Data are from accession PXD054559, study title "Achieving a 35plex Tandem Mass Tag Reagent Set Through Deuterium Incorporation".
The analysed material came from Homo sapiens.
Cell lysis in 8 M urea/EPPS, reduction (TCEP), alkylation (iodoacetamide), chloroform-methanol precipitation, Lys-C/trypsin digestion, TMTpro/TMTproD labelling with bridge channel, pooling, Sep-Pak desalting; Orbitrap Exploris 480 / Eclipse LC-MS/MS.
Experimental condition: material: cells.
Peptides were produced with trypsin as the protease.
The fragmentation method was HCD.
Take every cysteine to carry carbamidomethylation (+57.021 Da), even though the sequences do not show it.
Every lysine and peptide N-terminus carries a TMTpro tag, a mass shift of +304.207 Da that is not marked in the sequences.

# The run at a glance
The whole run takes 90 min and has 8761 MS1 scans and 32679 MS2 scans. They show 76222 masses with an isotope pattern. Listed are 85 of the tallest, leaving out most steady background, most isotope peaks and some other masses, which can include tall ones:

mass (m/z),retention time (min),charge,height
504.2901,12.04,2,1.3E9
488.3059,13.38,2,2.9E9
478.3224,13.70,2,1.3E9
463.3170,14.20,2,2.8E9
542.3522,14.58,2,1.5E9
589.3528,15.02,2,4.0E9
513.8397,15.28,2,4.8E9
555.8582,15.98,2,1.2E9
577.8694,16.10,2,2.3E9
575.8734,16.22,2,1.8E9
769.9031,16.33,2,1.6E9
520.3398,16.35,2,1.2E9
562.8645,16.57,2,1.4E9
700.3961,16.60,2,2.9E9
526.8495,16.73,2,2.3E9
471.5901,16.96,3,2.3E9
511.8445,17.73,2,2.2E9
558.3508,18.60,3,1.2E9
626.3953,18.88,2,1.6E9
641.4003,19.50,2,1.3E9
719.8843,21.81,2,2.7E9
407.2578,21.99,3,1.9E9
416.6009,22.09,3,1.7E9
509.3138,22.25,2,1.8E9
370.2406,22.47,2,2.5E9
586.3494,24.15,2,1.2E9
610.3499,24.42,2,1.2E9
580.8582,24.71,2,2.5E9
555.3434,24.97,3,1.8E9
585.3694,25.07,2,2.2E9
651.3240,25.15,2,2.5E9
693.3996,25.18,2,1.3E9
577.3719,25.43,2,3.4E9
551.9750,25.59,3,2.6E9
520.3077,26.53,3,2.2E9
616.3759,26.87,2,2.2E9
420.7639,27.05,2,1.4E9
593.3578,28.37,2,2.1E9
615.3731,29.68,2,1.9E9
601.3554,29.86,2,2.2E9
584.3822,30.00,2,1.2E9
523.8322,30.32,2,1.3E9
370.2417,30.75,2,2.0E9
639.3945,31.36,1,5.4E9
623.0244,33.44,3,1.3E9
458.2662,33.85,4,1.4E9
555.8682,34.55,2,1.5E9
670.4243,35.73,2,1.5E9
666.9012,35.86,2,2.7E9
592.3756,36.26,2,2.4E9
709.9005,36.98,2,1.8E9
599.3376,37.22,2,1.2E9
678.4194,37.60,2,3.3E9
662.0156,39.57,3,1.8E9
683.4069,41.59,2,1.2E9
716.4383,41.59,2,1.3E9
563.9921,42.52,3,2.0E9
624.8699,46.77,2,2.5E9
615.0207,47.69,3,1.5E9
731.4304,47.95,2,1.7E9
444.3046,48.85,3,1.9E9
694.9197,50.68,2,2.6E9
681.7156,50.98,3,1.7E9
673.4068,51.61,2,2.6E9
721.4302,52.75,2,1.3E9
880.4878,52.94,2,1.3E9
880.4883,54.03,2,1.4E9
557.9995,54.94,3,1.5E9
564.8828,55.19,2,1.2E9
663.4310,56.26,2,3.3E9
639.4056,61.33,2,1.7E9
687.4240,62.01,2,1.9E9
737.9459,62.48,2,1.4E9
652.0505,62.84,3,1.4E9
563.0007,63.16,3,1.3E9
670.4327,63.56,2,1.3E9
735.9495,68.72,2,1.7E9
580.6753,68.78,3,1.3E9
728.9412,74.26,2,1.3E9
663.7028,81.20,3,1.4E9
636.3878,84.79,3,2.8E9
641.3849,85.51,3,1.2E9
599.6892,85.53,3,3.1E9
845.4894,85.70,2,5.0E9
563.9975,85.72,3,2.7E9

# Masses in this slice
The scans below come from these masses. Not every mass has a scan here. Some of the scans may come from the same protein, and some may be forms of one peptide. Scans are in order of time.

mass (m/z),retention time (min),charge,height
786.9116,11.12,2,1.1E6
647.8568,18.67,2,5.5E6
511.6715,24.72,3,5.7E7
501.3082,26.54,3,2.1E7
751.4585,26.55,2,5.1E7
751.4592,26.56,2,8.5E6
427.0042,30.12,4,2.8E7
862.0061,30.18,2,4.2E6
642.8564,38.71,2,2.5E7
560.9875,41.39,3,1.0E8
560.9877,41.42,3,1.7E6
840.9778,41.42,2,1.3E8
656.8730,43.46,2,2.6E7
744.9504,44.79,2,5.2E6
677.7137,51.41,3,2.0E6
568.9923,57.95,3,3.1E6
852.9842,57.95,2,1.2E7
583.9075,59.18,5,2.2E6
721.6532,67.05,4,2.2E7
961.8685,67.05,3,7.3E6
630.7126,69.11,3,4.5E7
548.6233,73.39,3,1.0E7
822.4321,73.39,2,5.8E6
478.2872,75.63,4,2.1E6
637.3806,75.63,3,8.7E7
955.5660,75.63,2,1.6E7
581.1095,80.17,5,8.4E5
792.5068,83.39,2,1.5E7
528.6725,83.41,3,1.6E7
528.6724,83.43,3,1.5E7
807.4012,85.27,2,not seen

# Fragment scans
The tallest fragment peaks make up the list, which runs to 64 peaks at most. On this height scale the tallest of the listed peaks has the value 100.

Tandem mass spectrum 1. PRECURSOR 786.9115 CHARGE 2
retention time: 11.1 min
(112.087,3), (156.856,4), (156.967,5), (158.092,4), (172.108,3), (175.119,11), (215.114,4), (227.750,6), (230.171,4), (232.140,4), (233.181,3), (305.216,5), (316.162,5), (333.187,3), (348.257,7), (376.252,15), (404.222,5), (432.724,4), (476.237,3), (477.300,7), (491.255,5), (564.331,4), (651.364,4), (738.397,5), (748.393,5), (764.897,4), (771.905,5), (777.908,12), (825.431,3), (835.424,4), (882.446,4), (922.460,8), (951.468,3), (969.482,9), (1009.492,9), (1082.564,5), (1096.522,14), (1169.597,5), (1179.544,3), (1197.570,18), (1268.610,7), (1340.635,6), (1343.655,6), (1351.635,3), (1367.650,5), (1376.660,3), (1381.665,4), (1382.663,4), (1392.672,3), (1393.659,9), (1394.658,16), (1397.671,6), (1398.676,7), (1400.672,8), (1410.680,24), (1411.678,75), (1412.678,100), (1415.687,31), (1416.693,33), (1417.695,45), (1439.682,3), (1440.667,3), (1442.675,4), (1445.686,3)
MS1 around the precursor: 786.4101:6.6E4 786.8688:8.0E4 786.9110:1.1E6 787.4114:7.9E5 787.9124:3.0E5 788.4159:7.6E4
Peak identities:
112.087 → imm. R-17
158.092 → y1-17
175.119 → y1
215.114 → y2-17
232.140 → y2
305.216 → tag ion
316.162 → y3-17
333.187 → y3
348.257 → a1
376.252 → b1
404.222 → y4
477.300 → b2
491.255 → y5
564.331 → b3
651.364 → b4
738.397 → b5
748.393 → y8
777.908 → parent-18^2
825.431 → b6
835.424 → y9
882.446 → b7
922.460 → y10
951.468 → b8-18
969.482 → b8
1009.492 → y11
1082.564 → b9
1096.522 → y12
1169.597 → b10
1197.570 → y13
Assignment: ATSSSSGSLSATGR
How sure: 0.99
Next best: nothing close
Protein: Lamin-B2 (LMNB2, Q03252)

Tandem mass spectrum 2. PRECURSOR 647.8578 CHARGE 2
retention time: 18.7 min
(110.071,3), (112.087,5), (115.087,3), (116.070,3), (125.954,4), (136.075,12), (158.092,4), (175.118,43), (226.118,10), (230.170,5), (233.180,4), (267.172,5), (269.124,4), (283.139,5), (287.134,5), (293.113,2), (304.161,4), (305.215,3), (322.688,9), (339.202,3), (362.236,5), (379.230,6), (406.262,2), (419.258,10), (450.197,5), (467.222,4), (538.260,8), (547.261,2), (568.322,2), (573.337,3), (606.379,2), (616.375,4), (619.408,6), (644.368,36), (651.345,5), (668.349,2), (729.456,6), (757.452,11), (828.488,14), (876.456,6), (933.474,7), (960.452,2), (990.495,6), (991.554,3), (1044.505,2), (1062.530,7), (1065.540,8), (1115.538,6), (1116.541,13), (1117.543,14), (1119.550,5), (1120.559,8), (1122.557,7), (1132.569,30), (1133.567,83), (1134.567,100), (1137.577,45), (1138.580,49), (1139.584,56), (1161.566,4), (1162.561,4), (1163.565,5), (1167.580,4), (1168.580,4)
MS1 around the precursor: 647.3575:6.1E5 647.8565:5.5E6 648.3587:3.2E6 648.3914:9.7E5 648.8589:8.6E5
Peak identities:
112.087 → imm. R-17
136.075 → imm. Y
158.092 → y1-17
175.118 → y1
283.139 → GPQ internal
287.134 → y2-17
304.161 → y2
305.215 → tag ion
339.202 → PQI internal
362.236 → b1
419.258 → b2
450.197 → y3-17
467.222 → y3
538.260 → y4
616.375 → a4
644.368 → b4
651.345 → y5
729.456 → a5
757.452 → b5
828.488 → b6
876.456 → y7
933.474 → y8
991.554 → b7
Assignment: GGPQIAYER
How sure: 0.99
Next best: nothing close
Protein: NEDD4-like E3 ubiquitin-protein ligase WWP1 (WWP1, Q9H0M0)

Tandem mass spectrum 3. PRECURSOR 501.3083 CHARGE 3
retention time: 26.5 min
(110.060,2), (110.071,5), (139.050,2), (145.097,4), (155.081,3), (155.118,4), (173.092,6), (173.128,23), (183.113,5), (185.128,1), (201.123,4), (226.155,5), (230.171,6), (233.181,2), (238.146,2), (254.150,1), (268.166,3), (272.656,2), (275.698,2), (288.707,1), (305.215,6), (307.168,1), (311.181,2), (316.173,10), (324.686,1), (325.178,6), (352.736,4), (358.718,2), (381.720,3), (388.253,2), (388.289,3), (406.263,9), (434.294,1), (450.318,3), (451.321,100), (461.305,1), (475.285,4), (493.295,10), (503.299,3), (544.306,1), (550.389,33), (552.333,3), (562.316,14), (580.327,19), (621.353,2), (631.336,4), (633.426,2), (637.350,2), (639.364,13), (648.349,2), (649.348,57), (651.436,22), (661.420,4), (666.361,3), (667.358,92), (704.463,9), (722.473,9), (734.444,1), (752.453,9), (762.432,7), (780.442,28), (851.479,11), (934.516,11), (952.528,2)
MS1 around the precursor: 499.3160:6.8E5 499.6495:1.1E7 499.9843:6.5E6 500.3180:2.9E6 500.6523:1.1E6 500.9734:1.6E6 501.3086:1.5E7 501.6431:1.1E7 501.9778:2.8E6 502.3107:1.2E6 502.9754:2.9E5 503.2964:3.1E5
Peak identities:
145.097 → AT-28 internal
155.081 → AT-18 internal
173.092 → AT internal
173.128 → SL-28 internal
183.113 → SL-18 internal
185.128 → LA internal
201.123 → SL internal
275.698 → y2^2
305.215 → tag ion
352.736 → y4-18^2
406.263 → b1
434.294 → y1-17
451.321 → y1
475.285 → b2-18
493.295 → b2
550.389 → y2
552.333 → a3
562.316 → b3-18
580.327 → b3
633.426 → y3-18
639.364 → a4
649.348 → b4-18
651.436 → y3
667.358 → b4
704.463 → y4-18
722.473 → y4
752.453 → a5
762.432 → b5-18
780.442 → b5
851.479 → b6
934.516 → b7-18
952.528 → b7
Assignment: TSSSLATVK
How sure: 0.99
Next best: nothing close
Protein: U3 small nucleolar RNA-associated protein 14 homolog A (UTP14A, Q9BVJ6) (or a close relative)

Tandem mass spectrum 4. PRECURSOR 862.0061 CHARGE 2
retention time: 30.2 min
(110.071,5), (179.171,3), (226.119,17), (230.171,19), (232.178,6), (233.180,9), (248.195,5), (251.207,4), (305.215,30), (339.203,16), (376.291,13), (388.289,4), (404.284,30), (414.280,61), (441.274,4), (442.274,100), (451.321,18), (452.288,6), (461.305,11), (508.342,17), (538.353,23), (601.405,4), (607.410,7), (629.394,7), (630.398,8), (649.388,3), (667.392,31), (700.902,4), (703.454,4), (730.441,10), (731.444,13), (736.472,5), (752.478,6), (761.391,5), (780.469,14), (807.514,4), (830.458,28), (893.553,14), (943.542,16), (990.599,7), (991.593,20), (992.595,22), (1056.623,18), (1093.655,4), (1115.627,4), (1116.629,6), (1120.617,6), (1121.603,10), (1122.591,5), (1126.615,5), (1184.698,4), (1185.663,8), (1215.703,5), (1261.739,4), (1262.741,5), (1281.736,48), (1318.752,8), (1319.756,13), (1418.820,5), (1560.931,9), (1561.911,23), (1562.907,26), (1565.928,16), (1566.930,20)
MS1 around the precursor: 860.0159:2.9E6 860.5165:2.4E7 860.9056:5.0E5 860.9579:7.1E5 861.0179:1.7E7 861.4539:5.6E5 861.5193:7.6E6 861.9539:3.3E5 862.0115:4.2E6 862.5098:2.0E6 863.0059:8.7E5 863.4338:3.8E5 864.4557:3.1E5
Peak identities:
110.071 → imm. H
226.119 → PQ internal
305.215 → tag ion
339.203 → PQL internal
414.280 → a1
442.274 → b1
451.321 → y1
452.288 → PQLL internal
538.353 → y2
649.388 → y3-18
667.392 → b3
752.478 → a4
780.469 → b4
830.458 → y4
893.553 → b5
943.542 → y5
1056.623 → b6
1185.663 → b7
1281.736 → y8
Assignment: HPQLLYESK
How sure: 0.99
Next best: nothing close
Protein: Casein kinase I isoform alpha (CSNK1A1, P48729) (or a close relative)

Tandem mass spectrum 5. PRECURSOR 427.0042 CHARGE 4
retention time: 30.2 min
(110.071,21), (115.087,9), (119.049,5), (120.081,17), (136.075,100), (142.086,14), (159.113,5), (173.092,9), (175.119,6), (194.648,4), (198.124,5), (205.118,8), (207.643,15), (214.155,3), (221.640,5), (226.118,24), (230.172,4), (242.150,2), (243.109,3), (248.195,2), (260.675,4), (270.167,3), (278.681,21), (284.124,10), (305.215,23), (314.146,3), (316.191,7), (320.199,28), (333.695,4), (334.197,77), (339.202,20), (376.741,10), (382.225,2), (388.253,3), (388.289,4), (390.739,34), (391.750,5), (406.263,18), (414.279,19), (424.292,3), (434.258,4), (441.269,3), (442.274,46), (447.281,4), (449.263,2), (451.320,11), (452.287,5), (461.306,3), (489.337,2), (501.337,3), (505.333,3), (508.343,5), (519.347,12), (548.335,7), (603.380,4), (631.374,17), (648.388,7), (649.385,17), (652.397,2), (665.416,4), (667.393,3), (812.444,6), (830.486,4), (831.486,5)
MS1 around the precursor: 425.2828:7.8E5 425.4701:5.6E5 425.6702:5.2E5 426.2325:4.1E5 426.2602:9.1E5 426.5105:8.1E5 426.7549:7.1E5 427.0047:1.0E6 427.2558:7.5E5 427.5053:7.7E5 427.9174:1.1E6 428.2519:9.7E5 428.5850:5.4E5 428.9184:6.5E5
Relative to scan 4, this peptide measures about 18.01 Da lighter. The peaks in common include that scan's b1, b3 and y1. Shifted by that mass: that scan's y4 to 812.444.
Peak identities:
110.071 → imm. H
136.075 → imm. Y
198.124 → PQ-28 internal
214.155 → QL-28 internal
221.640 → b1^2
226.118 → PQ internal
242.150 → QL internal
260.675 → y2^2
270.167 → b2^2
305.215 → tag ion
316.191 → y3-18^2
334.197 → b3^2
339.202 → PQL internal
382.225 → b4-17^2
390.739 → b4^2
414.279 → a1
442.274 → b1
447.281 → b5^2
451.320 → y1
452.287 → PQLL internal
631.374 → y3-18
649.385 → y3
667.393 → b3
812.444 → y4
Assignment: HPQLLYES[-18.0106]K
How sure: 0.80
Next best: HPQLLYE[-18.0106]SK (prob. 0.10)
The fragments leave the site open.
Protein: Casein kinase I isoform alpha (CSNK1A1, P48729) (or a close relative)

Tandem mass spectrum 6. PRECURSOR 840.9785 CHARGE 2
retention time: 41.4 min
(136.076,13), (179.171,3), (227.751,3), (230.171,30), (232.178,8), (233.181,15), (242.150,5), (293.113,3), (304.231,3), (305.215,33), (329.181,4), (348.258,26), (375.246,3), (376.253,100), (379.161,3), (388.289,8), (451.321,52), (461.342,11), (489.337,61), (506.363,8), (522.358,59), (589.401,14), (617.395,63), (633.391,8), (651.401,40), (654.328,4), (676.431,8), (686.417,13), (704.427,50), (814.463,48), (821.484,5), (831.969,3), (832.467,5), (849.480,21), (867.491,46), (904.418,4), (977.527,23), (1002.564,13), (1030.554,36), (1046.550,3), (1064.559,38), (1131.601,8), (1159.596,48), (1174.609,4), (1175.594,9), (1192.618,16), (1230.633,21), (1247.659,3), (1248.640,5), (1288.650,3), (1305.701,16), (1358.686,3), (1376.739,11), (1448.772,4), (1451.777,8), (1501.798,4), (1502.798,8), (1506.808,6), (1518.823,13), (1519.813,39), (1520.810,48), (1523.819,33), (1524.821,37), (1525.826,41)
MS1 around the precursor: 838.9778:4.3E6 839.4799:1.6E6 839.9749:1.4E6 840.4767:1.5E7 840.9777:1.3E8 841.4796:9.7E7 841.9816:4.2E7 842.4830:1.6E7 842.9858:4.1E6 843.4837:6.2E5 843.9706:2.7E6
Peak identities:
136.076 → imm. Y
242.150 → LQ internal
293.113 → YE internal
305.215 → tag ion
329.181 → LQS internal
348.258 → a1
376.253 → b1
379.161 → QSY internal
451.321 → y1
461.342 → a2
489.337 → b2
522.358 → y2
589.401 → a3
617.395 → b3
633.391 → y3-18
651.401 → y3
676.431 → a4
686.417 → b4-18
704.427 → b4
814.463 → y4
831.969 → parent-18^2
832.467 → parent-17^2
849.480 → b5-18
867.491 → b5
977.527 → y5
1002.564 → a6
1030.554 → b6
1046.550 → y6-18
1064.559 → y6
1131.601 → a7
1159.596 → b7
1174.609 → y7-18
1175.594 → y7-17
1192.618 → y7
1230.633 → b8
1305.701 → y8
Assignment: ALQSYYEAK
How sure: 0.99
Next best: nothing close
Protein: U3 small nucleolar RNA-associated protein 14 homolog A (UTP14A, Q9BVJ6) (or a close relative)

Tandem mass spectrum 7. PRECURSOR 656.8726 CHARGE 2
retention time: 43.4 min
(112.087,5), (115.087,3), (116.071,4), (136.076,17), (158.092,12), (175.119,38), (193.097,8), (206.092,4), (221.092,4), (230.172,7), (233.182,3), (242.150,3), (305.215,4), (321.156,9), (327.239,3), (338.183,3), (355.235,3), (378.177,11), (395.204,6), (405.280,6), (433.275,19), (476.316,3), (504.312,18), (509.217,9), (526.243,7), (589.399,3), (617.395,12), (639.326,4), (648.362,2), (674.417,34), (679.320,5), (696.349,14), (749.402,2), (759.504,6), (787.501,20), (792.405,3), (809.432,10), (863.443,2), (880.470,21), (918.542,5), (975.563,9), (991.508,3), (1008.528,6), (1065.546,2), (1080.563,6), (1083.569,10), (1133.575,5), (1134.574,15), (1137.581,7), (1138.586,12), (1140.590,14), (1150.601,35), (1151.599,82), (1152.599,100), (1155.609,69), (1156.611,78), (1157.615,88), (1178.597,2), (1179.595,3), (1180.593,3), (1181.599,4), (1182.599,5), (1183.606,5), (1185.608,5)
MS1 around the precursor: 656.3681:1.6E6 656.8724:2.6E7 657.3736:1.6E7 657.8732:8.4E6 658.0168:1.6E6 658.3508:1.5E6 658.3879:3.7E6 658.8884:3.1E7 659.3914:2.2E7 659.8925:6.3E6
Peak identities:
112.087 → imm. R-17
136.076 → imm. Y
158.092 → y1-17
175.119 → y1
242.150 → AIG internal
305.215 → tag ion
321.156 → y2-17
338.183 → y2
355.235 → AIGL internal
378.177 → y3-17
395.204 → y3
405.280 → a1
433.275 → b1
476.316 → a2
504.312 → b2
509.217 → y4-17
526.243 → y4
589.399 → a3
617.395 → b3
639.326 → y5
648.362 → parent-17^2
674.417 → b4
679.320 → y6-17
696.349 → y6
759.504 → a5
787.501 → b5
792.405 → y7-17
809.432 → y7
863.443 → y8-17
880.470 → y8
918.542 → b6
975.563 → b7
Assignment: QAIGLMGYR
How sure: 0.99
Next best: nothing close
Protein: Grancalcin (GCA, P28676)

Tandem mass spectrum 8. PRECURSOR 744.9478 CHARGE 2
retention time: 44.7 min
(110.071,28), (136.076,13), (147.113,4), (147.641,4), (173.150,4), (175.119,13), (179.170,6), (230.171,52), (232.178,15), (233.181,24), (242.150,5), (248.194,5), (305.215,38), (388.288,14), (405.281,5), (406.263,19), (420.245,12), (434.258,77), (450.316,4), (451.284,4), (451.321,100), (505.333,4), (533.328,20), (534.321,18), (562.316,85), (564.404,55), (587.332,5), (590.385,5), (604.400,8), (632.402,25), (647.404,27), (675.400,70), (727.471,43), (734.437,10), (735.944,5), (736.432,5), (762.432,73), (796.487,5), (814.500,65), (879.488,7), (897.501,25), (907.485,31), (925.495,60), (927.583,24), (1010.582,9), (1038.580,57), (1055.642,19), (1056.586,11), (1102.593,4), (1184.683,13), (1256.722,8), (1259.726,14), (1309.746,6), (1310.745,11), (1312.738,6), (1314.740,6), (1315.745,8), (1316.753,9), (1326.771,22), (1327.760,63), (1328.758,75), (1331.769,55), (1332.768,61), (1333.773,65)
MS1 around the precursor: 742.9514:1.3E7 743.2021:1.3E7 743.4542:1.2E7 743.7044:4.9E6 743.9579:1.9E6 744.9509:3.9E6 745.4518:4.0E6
Peak identities:
136.076 → imm. Y
242.150 → QL internal
305.215 → tag ion
406.263 → a1
434.258 → b1
451.321 → y1
534.321 → a2
562.316 → b2
564.404 → y2
647.404 → a3
675.400 → b3
727.471 → y3
734.437 → a4
735.944 → parent-18^2
736.432 → parent-17^2
762.432 → b4
796.487 → y4-18
814.500 → y4
897.501 → a5
907.485 → b5-18
925.495 → b5
927.583 → y5
1010.582 → a6
1038.580 → b6
1055.642 → y6
Assignment: EQLSYLK
How sure: 0.99
Next best: nothing close
Protein: Cysteine-rich protein 2-binding protein (KAT14, Q9H8E8)

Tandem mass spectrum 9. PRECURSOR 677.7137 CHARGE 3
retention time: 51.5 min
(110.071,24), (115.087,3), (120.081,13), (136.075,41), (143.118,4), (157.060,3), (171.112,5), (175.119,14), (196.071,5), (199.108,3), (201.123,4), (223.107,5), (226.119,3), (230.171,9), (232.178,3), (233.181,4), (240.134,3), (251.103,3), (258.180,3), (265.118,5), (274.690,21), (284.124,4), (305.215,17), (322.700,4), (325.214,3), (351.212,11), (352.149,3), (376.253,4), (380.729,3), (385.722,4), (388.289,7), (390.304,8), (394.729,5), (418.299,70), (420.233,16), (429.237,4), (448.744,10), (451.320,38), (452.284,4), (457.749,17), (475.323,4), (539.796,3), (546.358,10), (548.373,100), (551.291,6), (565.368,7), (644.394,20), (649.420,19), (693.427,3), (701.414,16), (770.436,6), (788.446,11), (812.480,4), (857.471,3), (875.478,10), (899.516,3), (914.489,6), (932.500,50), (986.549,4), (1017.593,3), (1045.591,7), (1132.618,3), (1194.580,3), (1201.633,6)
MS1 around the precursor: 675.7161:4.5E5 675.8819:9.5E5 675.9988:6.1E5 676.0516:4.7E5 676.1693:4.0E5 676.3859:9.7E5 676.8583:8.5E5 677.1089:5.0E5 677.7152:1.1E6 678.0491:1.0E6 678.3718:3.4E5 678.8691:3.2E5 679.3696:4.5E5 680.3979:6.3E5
Peak identities:
136.075 → imm. Y
143.118 → GL-28 internal
171.112 → GL internal
199.108 → TP internal
201.123 → LS internal
223.107 → SY-28 internal
251.103 → SY internal
265.118 → YT internal
274.690 → y2^2
284.124 → PEG internal
305.215 → tag ion
325.214 → y3^2
352.149 → SYT internal
390.304 → a1
418.299 → b1
451.320 → y1
548.373 → y2
644.394 → b3
649.420 → y3
701.414 → b4
770.436 → b5-18
788.446 → b5
812.480 → y4
857.471 → b6-18
875.478 → b6
899.516 → y5
914.489 → b7-18
932.500 → b7
986.549 → y6
1017.593 → a8
1045.591 → b8
1132.618 → b9
1201.633 → b10-18
Assignment: LPEGSSGLSSYTPK
How sure: 0.99
Next best: nothing close
Protein: Taperin (TPRN, Q4KMQ1)

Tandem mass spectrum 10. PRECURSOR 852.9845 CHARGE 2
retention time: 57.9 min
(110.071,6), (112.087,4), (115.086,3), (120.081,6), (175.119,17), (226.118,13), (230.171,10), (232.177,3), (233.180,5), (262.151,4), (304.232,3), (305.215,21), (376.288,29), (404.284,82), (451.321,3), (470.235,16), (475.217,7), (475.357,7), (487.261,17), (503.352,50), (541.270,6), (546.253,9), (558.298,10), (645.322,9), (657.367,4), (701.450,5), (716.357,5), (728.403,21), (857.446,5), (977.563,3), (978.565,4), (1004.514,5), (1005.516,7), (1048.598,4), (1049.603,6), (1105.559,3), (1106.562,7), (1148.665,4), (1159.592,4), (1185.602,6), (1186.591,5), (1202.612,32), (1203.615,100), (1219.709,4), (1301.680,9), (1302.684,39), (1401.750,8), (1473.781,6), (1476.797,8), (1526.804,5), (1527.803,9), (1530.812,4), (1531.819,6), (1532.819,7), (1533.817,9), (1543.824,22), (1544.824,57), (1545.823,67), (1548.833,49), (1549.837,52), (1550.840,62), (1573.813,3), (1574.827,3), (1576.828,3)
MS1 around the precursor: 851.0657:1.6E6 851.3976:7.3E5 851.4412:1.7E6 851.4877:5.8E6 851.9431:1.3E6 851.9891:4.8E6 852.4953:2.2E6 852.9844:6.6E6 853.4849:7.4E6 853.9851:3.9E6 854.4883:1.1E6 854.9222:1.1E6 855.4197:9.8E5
Peak identities:
112.087 → imm. R-17
120.081 → imm. F
175.119 → y1
262.151 → y2
305.215 → tag ion
376.288 → a1
404.284 → b1
470.235 → y4-17
475.217 → PTFE internal
475.357 → a2
487.261 → y4
503.352 → b2
541.270 → y5-17
546.253 → PTFEA internal
558.298 → y5
645.322 → PTFEAV internal
657.367 → y6
701.450 → b4
728.403 → y7
857.446 → y8
977.563 → b6
1004.514 → y9
1048.598 → b7
1105.559 → y10
1202.612 → y11
1301.680 → y12
Assignment: VVPTFEAVAPQSR
How sure: 0.99
Next best: nothing close
Protein: HAUS augmin-like complex subunit 5 (HAUS5, O94927)

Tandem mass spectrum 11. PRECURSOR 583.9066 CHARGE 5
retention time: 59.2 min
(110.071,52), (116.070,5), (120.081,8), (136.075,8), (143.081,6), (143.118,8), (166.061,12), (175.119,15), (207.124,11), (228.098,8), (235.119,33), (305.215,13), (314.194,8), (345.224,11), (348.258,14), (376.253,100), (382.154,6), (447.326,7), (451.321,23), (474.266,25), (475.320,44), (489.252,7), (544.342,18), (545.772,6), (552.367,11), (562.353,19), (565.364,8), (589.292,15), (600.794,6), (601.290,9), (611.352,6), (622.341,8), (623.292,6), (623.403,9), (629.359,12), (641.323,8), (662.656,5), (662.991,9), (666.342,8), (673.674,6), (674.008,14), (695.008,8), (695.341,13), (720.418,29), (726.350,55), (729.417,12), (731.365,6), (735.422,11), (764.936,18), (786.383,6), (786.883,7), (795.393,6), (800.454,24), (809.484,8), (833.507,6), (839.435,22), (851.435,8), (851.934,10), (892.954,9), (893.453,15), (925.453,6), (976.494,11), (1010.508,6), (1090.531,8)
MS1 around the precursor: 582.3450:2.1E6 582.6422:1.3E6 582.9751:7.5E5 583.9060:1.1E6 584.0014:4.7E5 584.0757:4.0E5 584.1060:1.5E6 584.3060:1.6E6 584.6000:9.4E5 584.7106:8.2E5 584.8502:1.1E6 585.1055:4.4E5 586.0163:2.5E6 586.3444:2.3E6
Peak identities:
110.071 → imm. H
175.119 → y1
207.124 → PH-28 internal
235.119 → PH internal
305.215 → tag ion
345.224 → y3
348.258 → a1
376.253 → b1
382.154 → PHM[+15.9949] internal
447.326 → a2
474.266 → y4
475.320 → b2
544.342 → b3-18
545.772 → y9^2
562.353 → b3
589.292 → y5
600.794 → y10-18^2
601.290 → y10-17^2
623.292 → PHM[+15.9949]IQ internal
662.656 → y16^3
662.991 → y16^3+i
666.342 → y11^2
695.008 → y17^3
695.341 → y17^3+i
720.418 → b5
726.350 → y6
786.383 → y13-17^2
786.883 → y13-17^2+i
833.507 → b6
839.435 → y7
851.435 → y14^2
851.934 → y14^2+i
976.494 → y8
1090.531 → y9
Assignment: AVSTGLPHM[+15.9949]IQELQNHIHDEGLR
How sure: 0.99
Next best: nothing close
Protein: Cullin-2 (CUL2, Q13617)

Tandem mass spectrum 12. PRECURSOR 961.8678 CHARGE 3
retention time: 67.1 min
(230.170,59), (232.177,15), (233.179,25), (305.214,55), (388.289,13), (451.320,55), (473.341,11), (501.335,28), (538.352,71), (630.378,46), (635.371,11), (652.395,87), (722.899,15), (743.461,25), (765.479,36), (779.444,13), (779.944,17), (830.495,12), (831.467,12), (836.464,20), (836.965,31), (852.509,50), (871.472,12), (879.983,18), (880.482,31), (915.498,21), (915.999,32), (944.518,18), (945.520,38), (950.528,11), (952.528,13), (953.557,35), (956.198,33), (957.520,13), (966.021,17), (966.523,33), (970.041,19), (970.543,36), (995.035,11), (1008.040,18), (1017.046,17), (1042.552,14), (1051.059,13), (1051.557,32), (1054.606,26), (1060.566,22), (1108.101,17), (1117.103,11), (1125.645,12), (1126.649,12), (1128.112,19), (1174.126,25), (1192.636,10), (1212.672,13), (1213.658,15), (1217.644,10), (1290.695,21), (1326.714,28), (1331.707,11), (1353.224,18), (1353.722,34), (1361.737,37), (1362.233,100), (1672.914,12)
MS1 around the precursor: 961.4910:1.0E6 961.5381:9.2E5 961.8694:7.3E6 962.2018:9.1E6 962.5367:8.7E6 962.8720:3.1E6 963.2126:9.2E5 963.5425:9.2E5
Peak identities:
305.214 → tag ion
451.320 → y1
473.341 → a2
501.335 → b2
538.352 → y2
630.378 → b3
635.371 → y3-17
652.395 → y3
722.899 → b10^2
743.461 → b4
765.479 → y4
779.444 → b11^2
779.944 → b11^2+i
830.495 → b5
836.464 → b12^2
836.965 → b12^2+i
852.509 → y5
871.472 → b13-17^2
879.983 → b13^2
880.482 → b13^2+i
915.498 → b14^2
915.999 → b14^2+i
945.520 → b6
953.557 → y6
956.198 → parent-17^3
966.021 → b15^2
966.523 → b15^2+i
970.041 → y15^2
970.543 → y15^2+i
1008.040 → b16-17^2
1051.059 → b17-18^2
1051.557 → b17-17^2
1054.606 → y7
1108.101 → b18-17^2
1125.645 → y8
1126.649 → y8+i
1212.672 → y9
1326.714 → y10
1331.707 → b9
Assignment: PVELSDRETLLNSATTSLNSK
How sure: 0.99
Next best: nothing close
Protein: T-complex protein 1 subunit delta (CCT4, P50991)

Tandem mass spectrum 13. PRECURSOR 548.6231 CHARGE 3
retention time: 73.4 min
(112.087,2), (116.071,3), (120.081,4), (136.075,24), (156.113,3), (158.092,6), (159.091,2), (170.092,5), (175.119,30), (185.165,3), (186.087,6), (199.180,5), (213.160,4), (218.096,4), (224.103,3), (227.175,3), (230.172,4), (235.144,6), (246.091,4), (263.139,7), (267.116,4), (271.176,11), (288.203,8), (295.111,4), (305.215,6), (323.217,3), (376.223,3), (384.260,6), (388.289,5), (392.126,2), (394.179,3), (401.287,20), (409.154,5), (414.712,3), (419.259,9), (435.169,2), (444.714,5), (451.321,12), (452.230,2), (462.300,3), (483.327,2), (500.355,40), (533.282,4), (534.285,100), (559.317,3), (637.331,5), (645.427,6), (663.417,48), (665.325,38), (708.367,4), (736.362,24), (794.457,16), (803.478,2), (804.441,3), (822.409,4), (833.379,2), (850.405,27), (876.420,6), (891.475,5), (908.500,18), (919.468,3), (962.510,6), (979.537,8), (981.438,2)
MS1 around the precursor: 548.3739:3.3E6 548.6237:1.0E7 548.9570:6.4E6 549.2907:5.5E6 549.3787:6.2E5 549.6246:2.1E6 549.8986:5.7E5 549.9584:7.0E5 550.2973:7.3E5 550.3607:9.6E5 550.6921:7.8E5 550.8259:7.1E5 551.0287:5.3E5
Peak identities:
112.087 → imm. R-17
136.075 → imm. Y
158.092 → y1-17
175.119 → y1
185.165 → VL-28 internal
186.087 → AN internal
199.180 → LL-28 internal
213.160 → VL internal
218.096 → NM-28 internal
227.175 → LL internal
235.144 → YV-28 internal
246.091 → NM internal
263.139 → YV internal
267.116 → MY-28 internal
271.176 → y2-17
288.203 → y2
295.111 → MY internal
305.215 → tag ion
376.223 → YVL internal
384.260 → y3-17
394.179 → MYV internal
401.287 → y3
409.154 → NMY internal
419.259 → b1
483.327 → y4-17
500.355 → y4
534.285 → b2
637.331 → a3
663.417 → y5
665.325 → b3
708.367 → a4
736.362 → b4
794.457 → y6
822.409 → a5
833.379 → b5-17
850.405 → b5
891.475 → y7-17
908.500 → y7
962.510 → y8-17
979.537 → y8
981.438 → b6
Assignment: NDMANMYVLLR
How sure: 0.99
Next best: nothing close
Protein: Cullin-2 (CUL2, Q13617)

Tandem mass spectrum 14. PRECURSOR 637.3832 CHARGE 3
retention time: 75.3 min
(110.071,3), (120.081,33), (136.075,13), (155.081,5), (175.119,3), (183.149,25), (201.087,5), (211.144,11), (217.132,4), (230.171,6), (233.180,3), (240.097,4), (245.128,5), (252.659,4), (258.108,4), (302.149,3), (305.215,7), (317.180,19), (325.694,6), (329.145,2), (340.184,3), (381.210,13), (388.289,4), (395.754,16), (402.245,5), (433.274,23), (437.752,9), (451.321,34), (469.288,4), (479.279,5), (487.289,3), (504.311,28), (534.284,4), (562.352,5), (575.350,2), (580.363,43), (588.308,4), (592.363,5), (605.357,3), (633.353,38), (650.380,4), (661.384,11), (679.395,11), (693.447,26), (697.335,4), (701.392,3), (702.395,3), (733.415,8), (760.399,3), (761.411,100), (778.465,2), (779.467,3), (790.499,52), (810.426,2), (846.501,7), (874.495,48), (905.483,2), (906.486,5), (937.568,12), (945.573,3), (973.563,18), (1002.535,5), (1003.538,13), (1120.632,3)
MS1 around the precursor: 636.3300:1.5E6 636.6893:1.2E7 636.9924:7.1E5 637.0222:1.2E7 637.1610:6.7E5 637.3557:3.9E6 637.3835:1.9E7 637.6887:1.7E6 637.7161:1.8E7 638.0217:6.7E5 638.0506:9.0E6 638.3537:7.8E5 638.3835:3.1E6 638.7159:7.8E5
Peak identities:
120.081 → imm. F
183.149 → PL-28 internal
201.087 → AE internal
211.144 → PL internal
217.132 → FP-28 internal
240.097 → EQ-18 internal
245.128 → FP internal
258.108 → EQ internal
305.215 → tag ion
329.145 → AEQ internal
340.184 → PLE internal
395.754 → y4^2
433.274 → b1
451.321 → y1
469.288 → y5^2
487.289 → b2-17
504.311 → b2
562.352 → y2-18
580.363 → y2
605.357 → a3
633.353 → b3
693.447 → y3
733.415 → a4
761.411 → b4
790.499 → y4
846.501 → a5
874.495 → b5
937.568 → y5
945.573 → a6
973.563 → b6
1120.632 → b7
Assignment: QAEQLVFPLEK
How sure: 0.99
Next best: nothing close
Protein: U3 small nucleolar RNA-associated protein 14 homolog A (UTP14A, Q9BVJ6)

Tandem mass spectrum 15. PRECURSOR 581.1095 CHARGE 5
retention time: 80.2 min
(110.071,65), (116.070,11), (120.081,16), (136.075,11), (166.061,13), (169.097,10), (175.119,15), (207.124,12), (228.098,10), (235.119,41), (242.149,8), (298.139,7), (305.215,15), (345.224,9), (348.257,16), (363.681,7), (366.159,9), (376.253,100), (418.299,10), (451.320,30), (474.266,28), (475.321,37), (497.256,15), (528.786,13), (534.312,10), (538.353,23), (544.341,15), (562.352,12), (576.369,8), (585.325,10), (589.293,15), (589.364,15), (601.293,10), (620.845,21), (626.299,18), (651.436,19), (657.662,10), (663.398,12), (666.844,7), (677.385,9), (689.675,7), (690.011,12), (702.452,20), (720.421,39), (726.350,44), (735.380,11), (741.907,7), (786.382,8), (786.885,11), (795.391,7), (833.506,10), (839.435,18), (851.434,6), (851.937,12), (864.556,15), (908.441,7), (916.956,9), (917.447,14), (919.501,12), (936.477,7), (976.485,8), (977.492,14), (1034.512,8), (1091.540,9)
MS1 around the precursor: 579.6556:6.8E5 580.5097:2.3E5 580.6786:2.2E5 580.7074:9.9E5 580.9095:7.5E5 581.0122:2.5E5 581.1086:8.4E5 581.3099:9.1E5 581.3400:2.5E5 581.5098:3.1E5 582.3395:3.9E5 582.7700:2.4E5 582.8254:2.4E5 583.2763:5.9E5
Peak identities:
110.071 → imm. H
175.119 → y1
207.124 → PH-28 internal
235.119 → PH internal
242.149 → IQ internal
305.215 → tag ion
345.224 → y3
348.257 → a1
363.681 → y6^2
366.159 → PHM internal
376.253 → b1
474.266 → y4
475.321 → b2
534.312 → b8^2
544.341 → b3-18
562.352 → b3
589.293 → y5
601.293 → y10-18^2
657.662 → y16^3
663.398 → b4
666.844 → y11^2
690.011 → y17^3
720.421 → b5
726.350 → y6
786.382 → y13-18^2
786.885 → y13-17^2
795.391 → y13^2
833.506 → b6
839.435 → y7
851.937 → y14^2
908.441 → y15-18^2
917.447 → y15^2
976.485 → y8
977.492 → y8+i
1034.512 → y17^2
1091.540 → y9
Assignment: AVSTGLPHMIQELQN[+0.9840]HIHDEGLR with an M+1 precursor
How sure: 0.55
Next best: AVSTGLPHMIQELQNHIHDEGLR with an M+2 precursor (prob. 0.20); AVSTGLPHMIQELQ[+0.9840]NHIHDEGLR with an M+1 precursor (prob. 0.10)
The 1 Da shift has two readings: isotope or deamidation.
Protein: Cullin-2 (CUL2, Q13617)

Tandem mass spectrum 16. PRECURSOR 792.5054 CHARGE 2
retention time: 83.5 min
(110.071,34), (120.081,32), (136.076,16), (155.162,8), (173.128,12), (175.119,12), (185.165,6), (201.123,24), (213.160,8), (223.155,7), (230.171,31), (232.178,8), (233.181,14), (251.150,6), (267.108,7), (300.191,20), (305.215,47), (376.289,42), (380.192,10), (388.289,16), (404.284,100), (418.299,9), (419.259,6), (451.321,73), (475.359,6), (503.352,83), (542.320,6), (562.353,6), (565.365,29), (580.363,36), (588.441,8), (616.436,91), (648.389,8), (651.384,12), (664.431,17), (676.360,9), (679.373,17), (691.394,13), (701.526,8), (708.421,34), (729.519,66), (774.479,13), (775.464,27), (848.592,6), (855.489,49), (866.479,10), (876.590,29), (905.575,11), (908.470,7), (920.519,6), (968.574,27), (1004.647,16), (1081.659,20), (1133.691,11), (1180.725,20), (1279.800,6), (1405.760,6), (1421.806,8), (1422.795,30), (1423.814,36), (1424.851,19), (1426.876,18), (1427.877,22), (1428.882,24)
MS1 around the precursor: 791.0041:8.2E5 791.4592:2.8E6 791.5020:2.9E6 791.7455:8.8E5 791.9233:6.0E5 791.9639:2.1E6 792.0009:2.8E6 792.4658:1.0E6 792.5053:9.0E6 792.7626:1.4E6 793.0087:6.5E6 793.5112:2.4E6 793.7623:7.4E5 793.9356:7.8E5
Peak identities:
120.081 → imm. F
185.165 → VL-28 internal
213.160 → VL internal
305.215 → tag ion
376.289 → a1
404.284 → b1
451.321 → y1
475.359 → a2
503.352 → b2
562.353 → y2-18
580.363 → y2
588.441 → a3
616.436 → b3
691.394 → y3-17
701.526 → a4
708.421 → y3
729.519 → b4
848.592 → a5
855.489 → y4
876.590 → b5
968.574 → y5
1004.647 → b6
1081.659 → y6
1133.691 → b7
1180.725 → y7
Assignment: VVLLFQEK
How sure: 0.99
Next best: nothing close
Protein: Protein Njmu-R1 (C17orf75, Q9HAS0)

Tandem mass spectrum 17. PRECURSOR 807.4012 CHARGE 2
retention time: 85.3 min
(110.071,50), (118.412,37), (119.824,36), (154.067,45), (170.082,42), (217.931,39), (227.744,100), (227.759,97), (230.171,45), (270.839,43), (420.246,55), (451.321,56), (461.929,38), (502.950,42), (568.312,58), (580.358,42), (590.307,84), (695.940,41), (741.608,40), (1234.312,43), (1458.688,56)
Peak identities: no ion series assigned
Assignment: unassigned

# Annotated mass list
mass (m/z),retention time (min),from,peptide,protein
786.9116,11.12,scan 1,ATSSSSGSLSATGR,LMNB2
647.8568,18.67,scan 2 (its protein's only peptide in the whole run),GGPQIAYER,WWP1 (rests on one peptide)
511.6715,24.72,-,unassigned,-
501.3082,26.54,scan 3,TSSSLATVK,UTP14A (or a close relative)
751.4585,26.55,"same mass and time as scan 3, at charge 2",TSSSLATVK,UTP14A (or a close relative)
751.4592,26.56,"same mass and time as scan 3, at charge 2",TSSSLATVK,UTP14A (or a close relative)
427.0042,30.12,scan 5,HPQLLYES[-18.0106]K (site uncertain),CSNK1A1 (or a close relative)
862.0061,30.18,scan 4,HPQLLYESK,CSNK1A1 (or a close relative)
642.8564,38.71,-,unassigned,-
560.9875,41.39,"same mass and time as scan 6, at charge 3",ALQSYYEAK,UTP14A (or a close relative)
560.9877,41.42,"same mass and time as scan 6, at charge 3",ALQSYYEAK,UTP14A (or a close relative)
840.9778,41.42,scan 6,ALQSYYEAK,UTP14A (or a close relative)
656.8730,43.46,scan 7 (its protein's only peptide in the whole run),QAIGLMGYR,GCA (rests on one peptide)
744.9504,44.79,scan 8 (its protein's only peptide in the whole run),EQLSYLK,KAT14 (rests on one peptide)
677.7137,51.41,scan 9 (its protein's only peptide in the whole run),LPEGSSGLSSYTPK,TPRN (rests on one peptide)
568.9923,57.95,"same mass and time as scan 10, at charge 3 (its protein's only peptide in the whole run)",VVPTFEAVAPQSR,HAUS5 (rests on one peptide)
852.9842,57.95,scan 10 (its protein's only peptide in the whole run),VVPTFEAVAPQSR,HAUS5 (rests on one peptide)
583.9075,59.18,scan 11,AVSTGLPHM[+15.9949]IQELQNHIHDEGLR,CUL2
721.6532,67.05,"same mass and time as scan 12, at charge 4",PVELSDRETLLNSATTSLNSK,CCT4
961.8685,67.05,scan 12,PVELSDRETLLNSATTSLNSK,CCT4
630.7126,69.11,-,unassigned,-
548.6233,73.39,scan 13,NDMANMYVLLR,CUL2
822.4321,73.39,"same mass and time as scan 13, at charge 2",NDMANMYVLLR,CUL2
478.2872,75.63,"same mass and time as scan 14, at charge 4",QAEQLVFPLEK,UTP14A
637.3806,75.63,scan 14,QAEQLVFPLEK,UTP14A
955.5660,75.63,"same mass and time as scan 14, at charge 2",QAEQLVFPLEK,UTP14A
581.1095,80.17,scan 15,AVSTGLPHMIQELQN[+0.9840]HIHDEGLR with an M+1 precursor (uncertain),CUL2
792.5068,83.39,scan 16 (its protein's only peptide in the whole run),VVLLFQEK,C17orf75 (rests on one peptide)
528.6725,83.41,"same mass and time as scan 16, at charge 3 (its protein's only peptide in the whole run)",VVLLFQEK,C17orf75 (rests on one peptide)
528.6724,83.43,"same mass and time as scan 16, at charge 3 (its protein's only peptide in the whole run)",VVLLFQEK,C17orf75 (rests on one peptide)
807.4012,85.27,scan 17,unassigned,-

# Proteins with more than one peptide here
- Scans 3, 6 and 14: 3 peptides of U3 small nucleolar RNA-associated protein 14 homolog A (UTP14A, Q9BVJ6). These scans cover residues 96-104, 153-163 and 232-240 of its 771 residues. 2 of the peptides could also come from a close relative.
- Scans 11, 13 and 15: 2 peptides of Cullin-2 (CUL2, Q13617). These scans cover residues 292-325 of its 745 residues.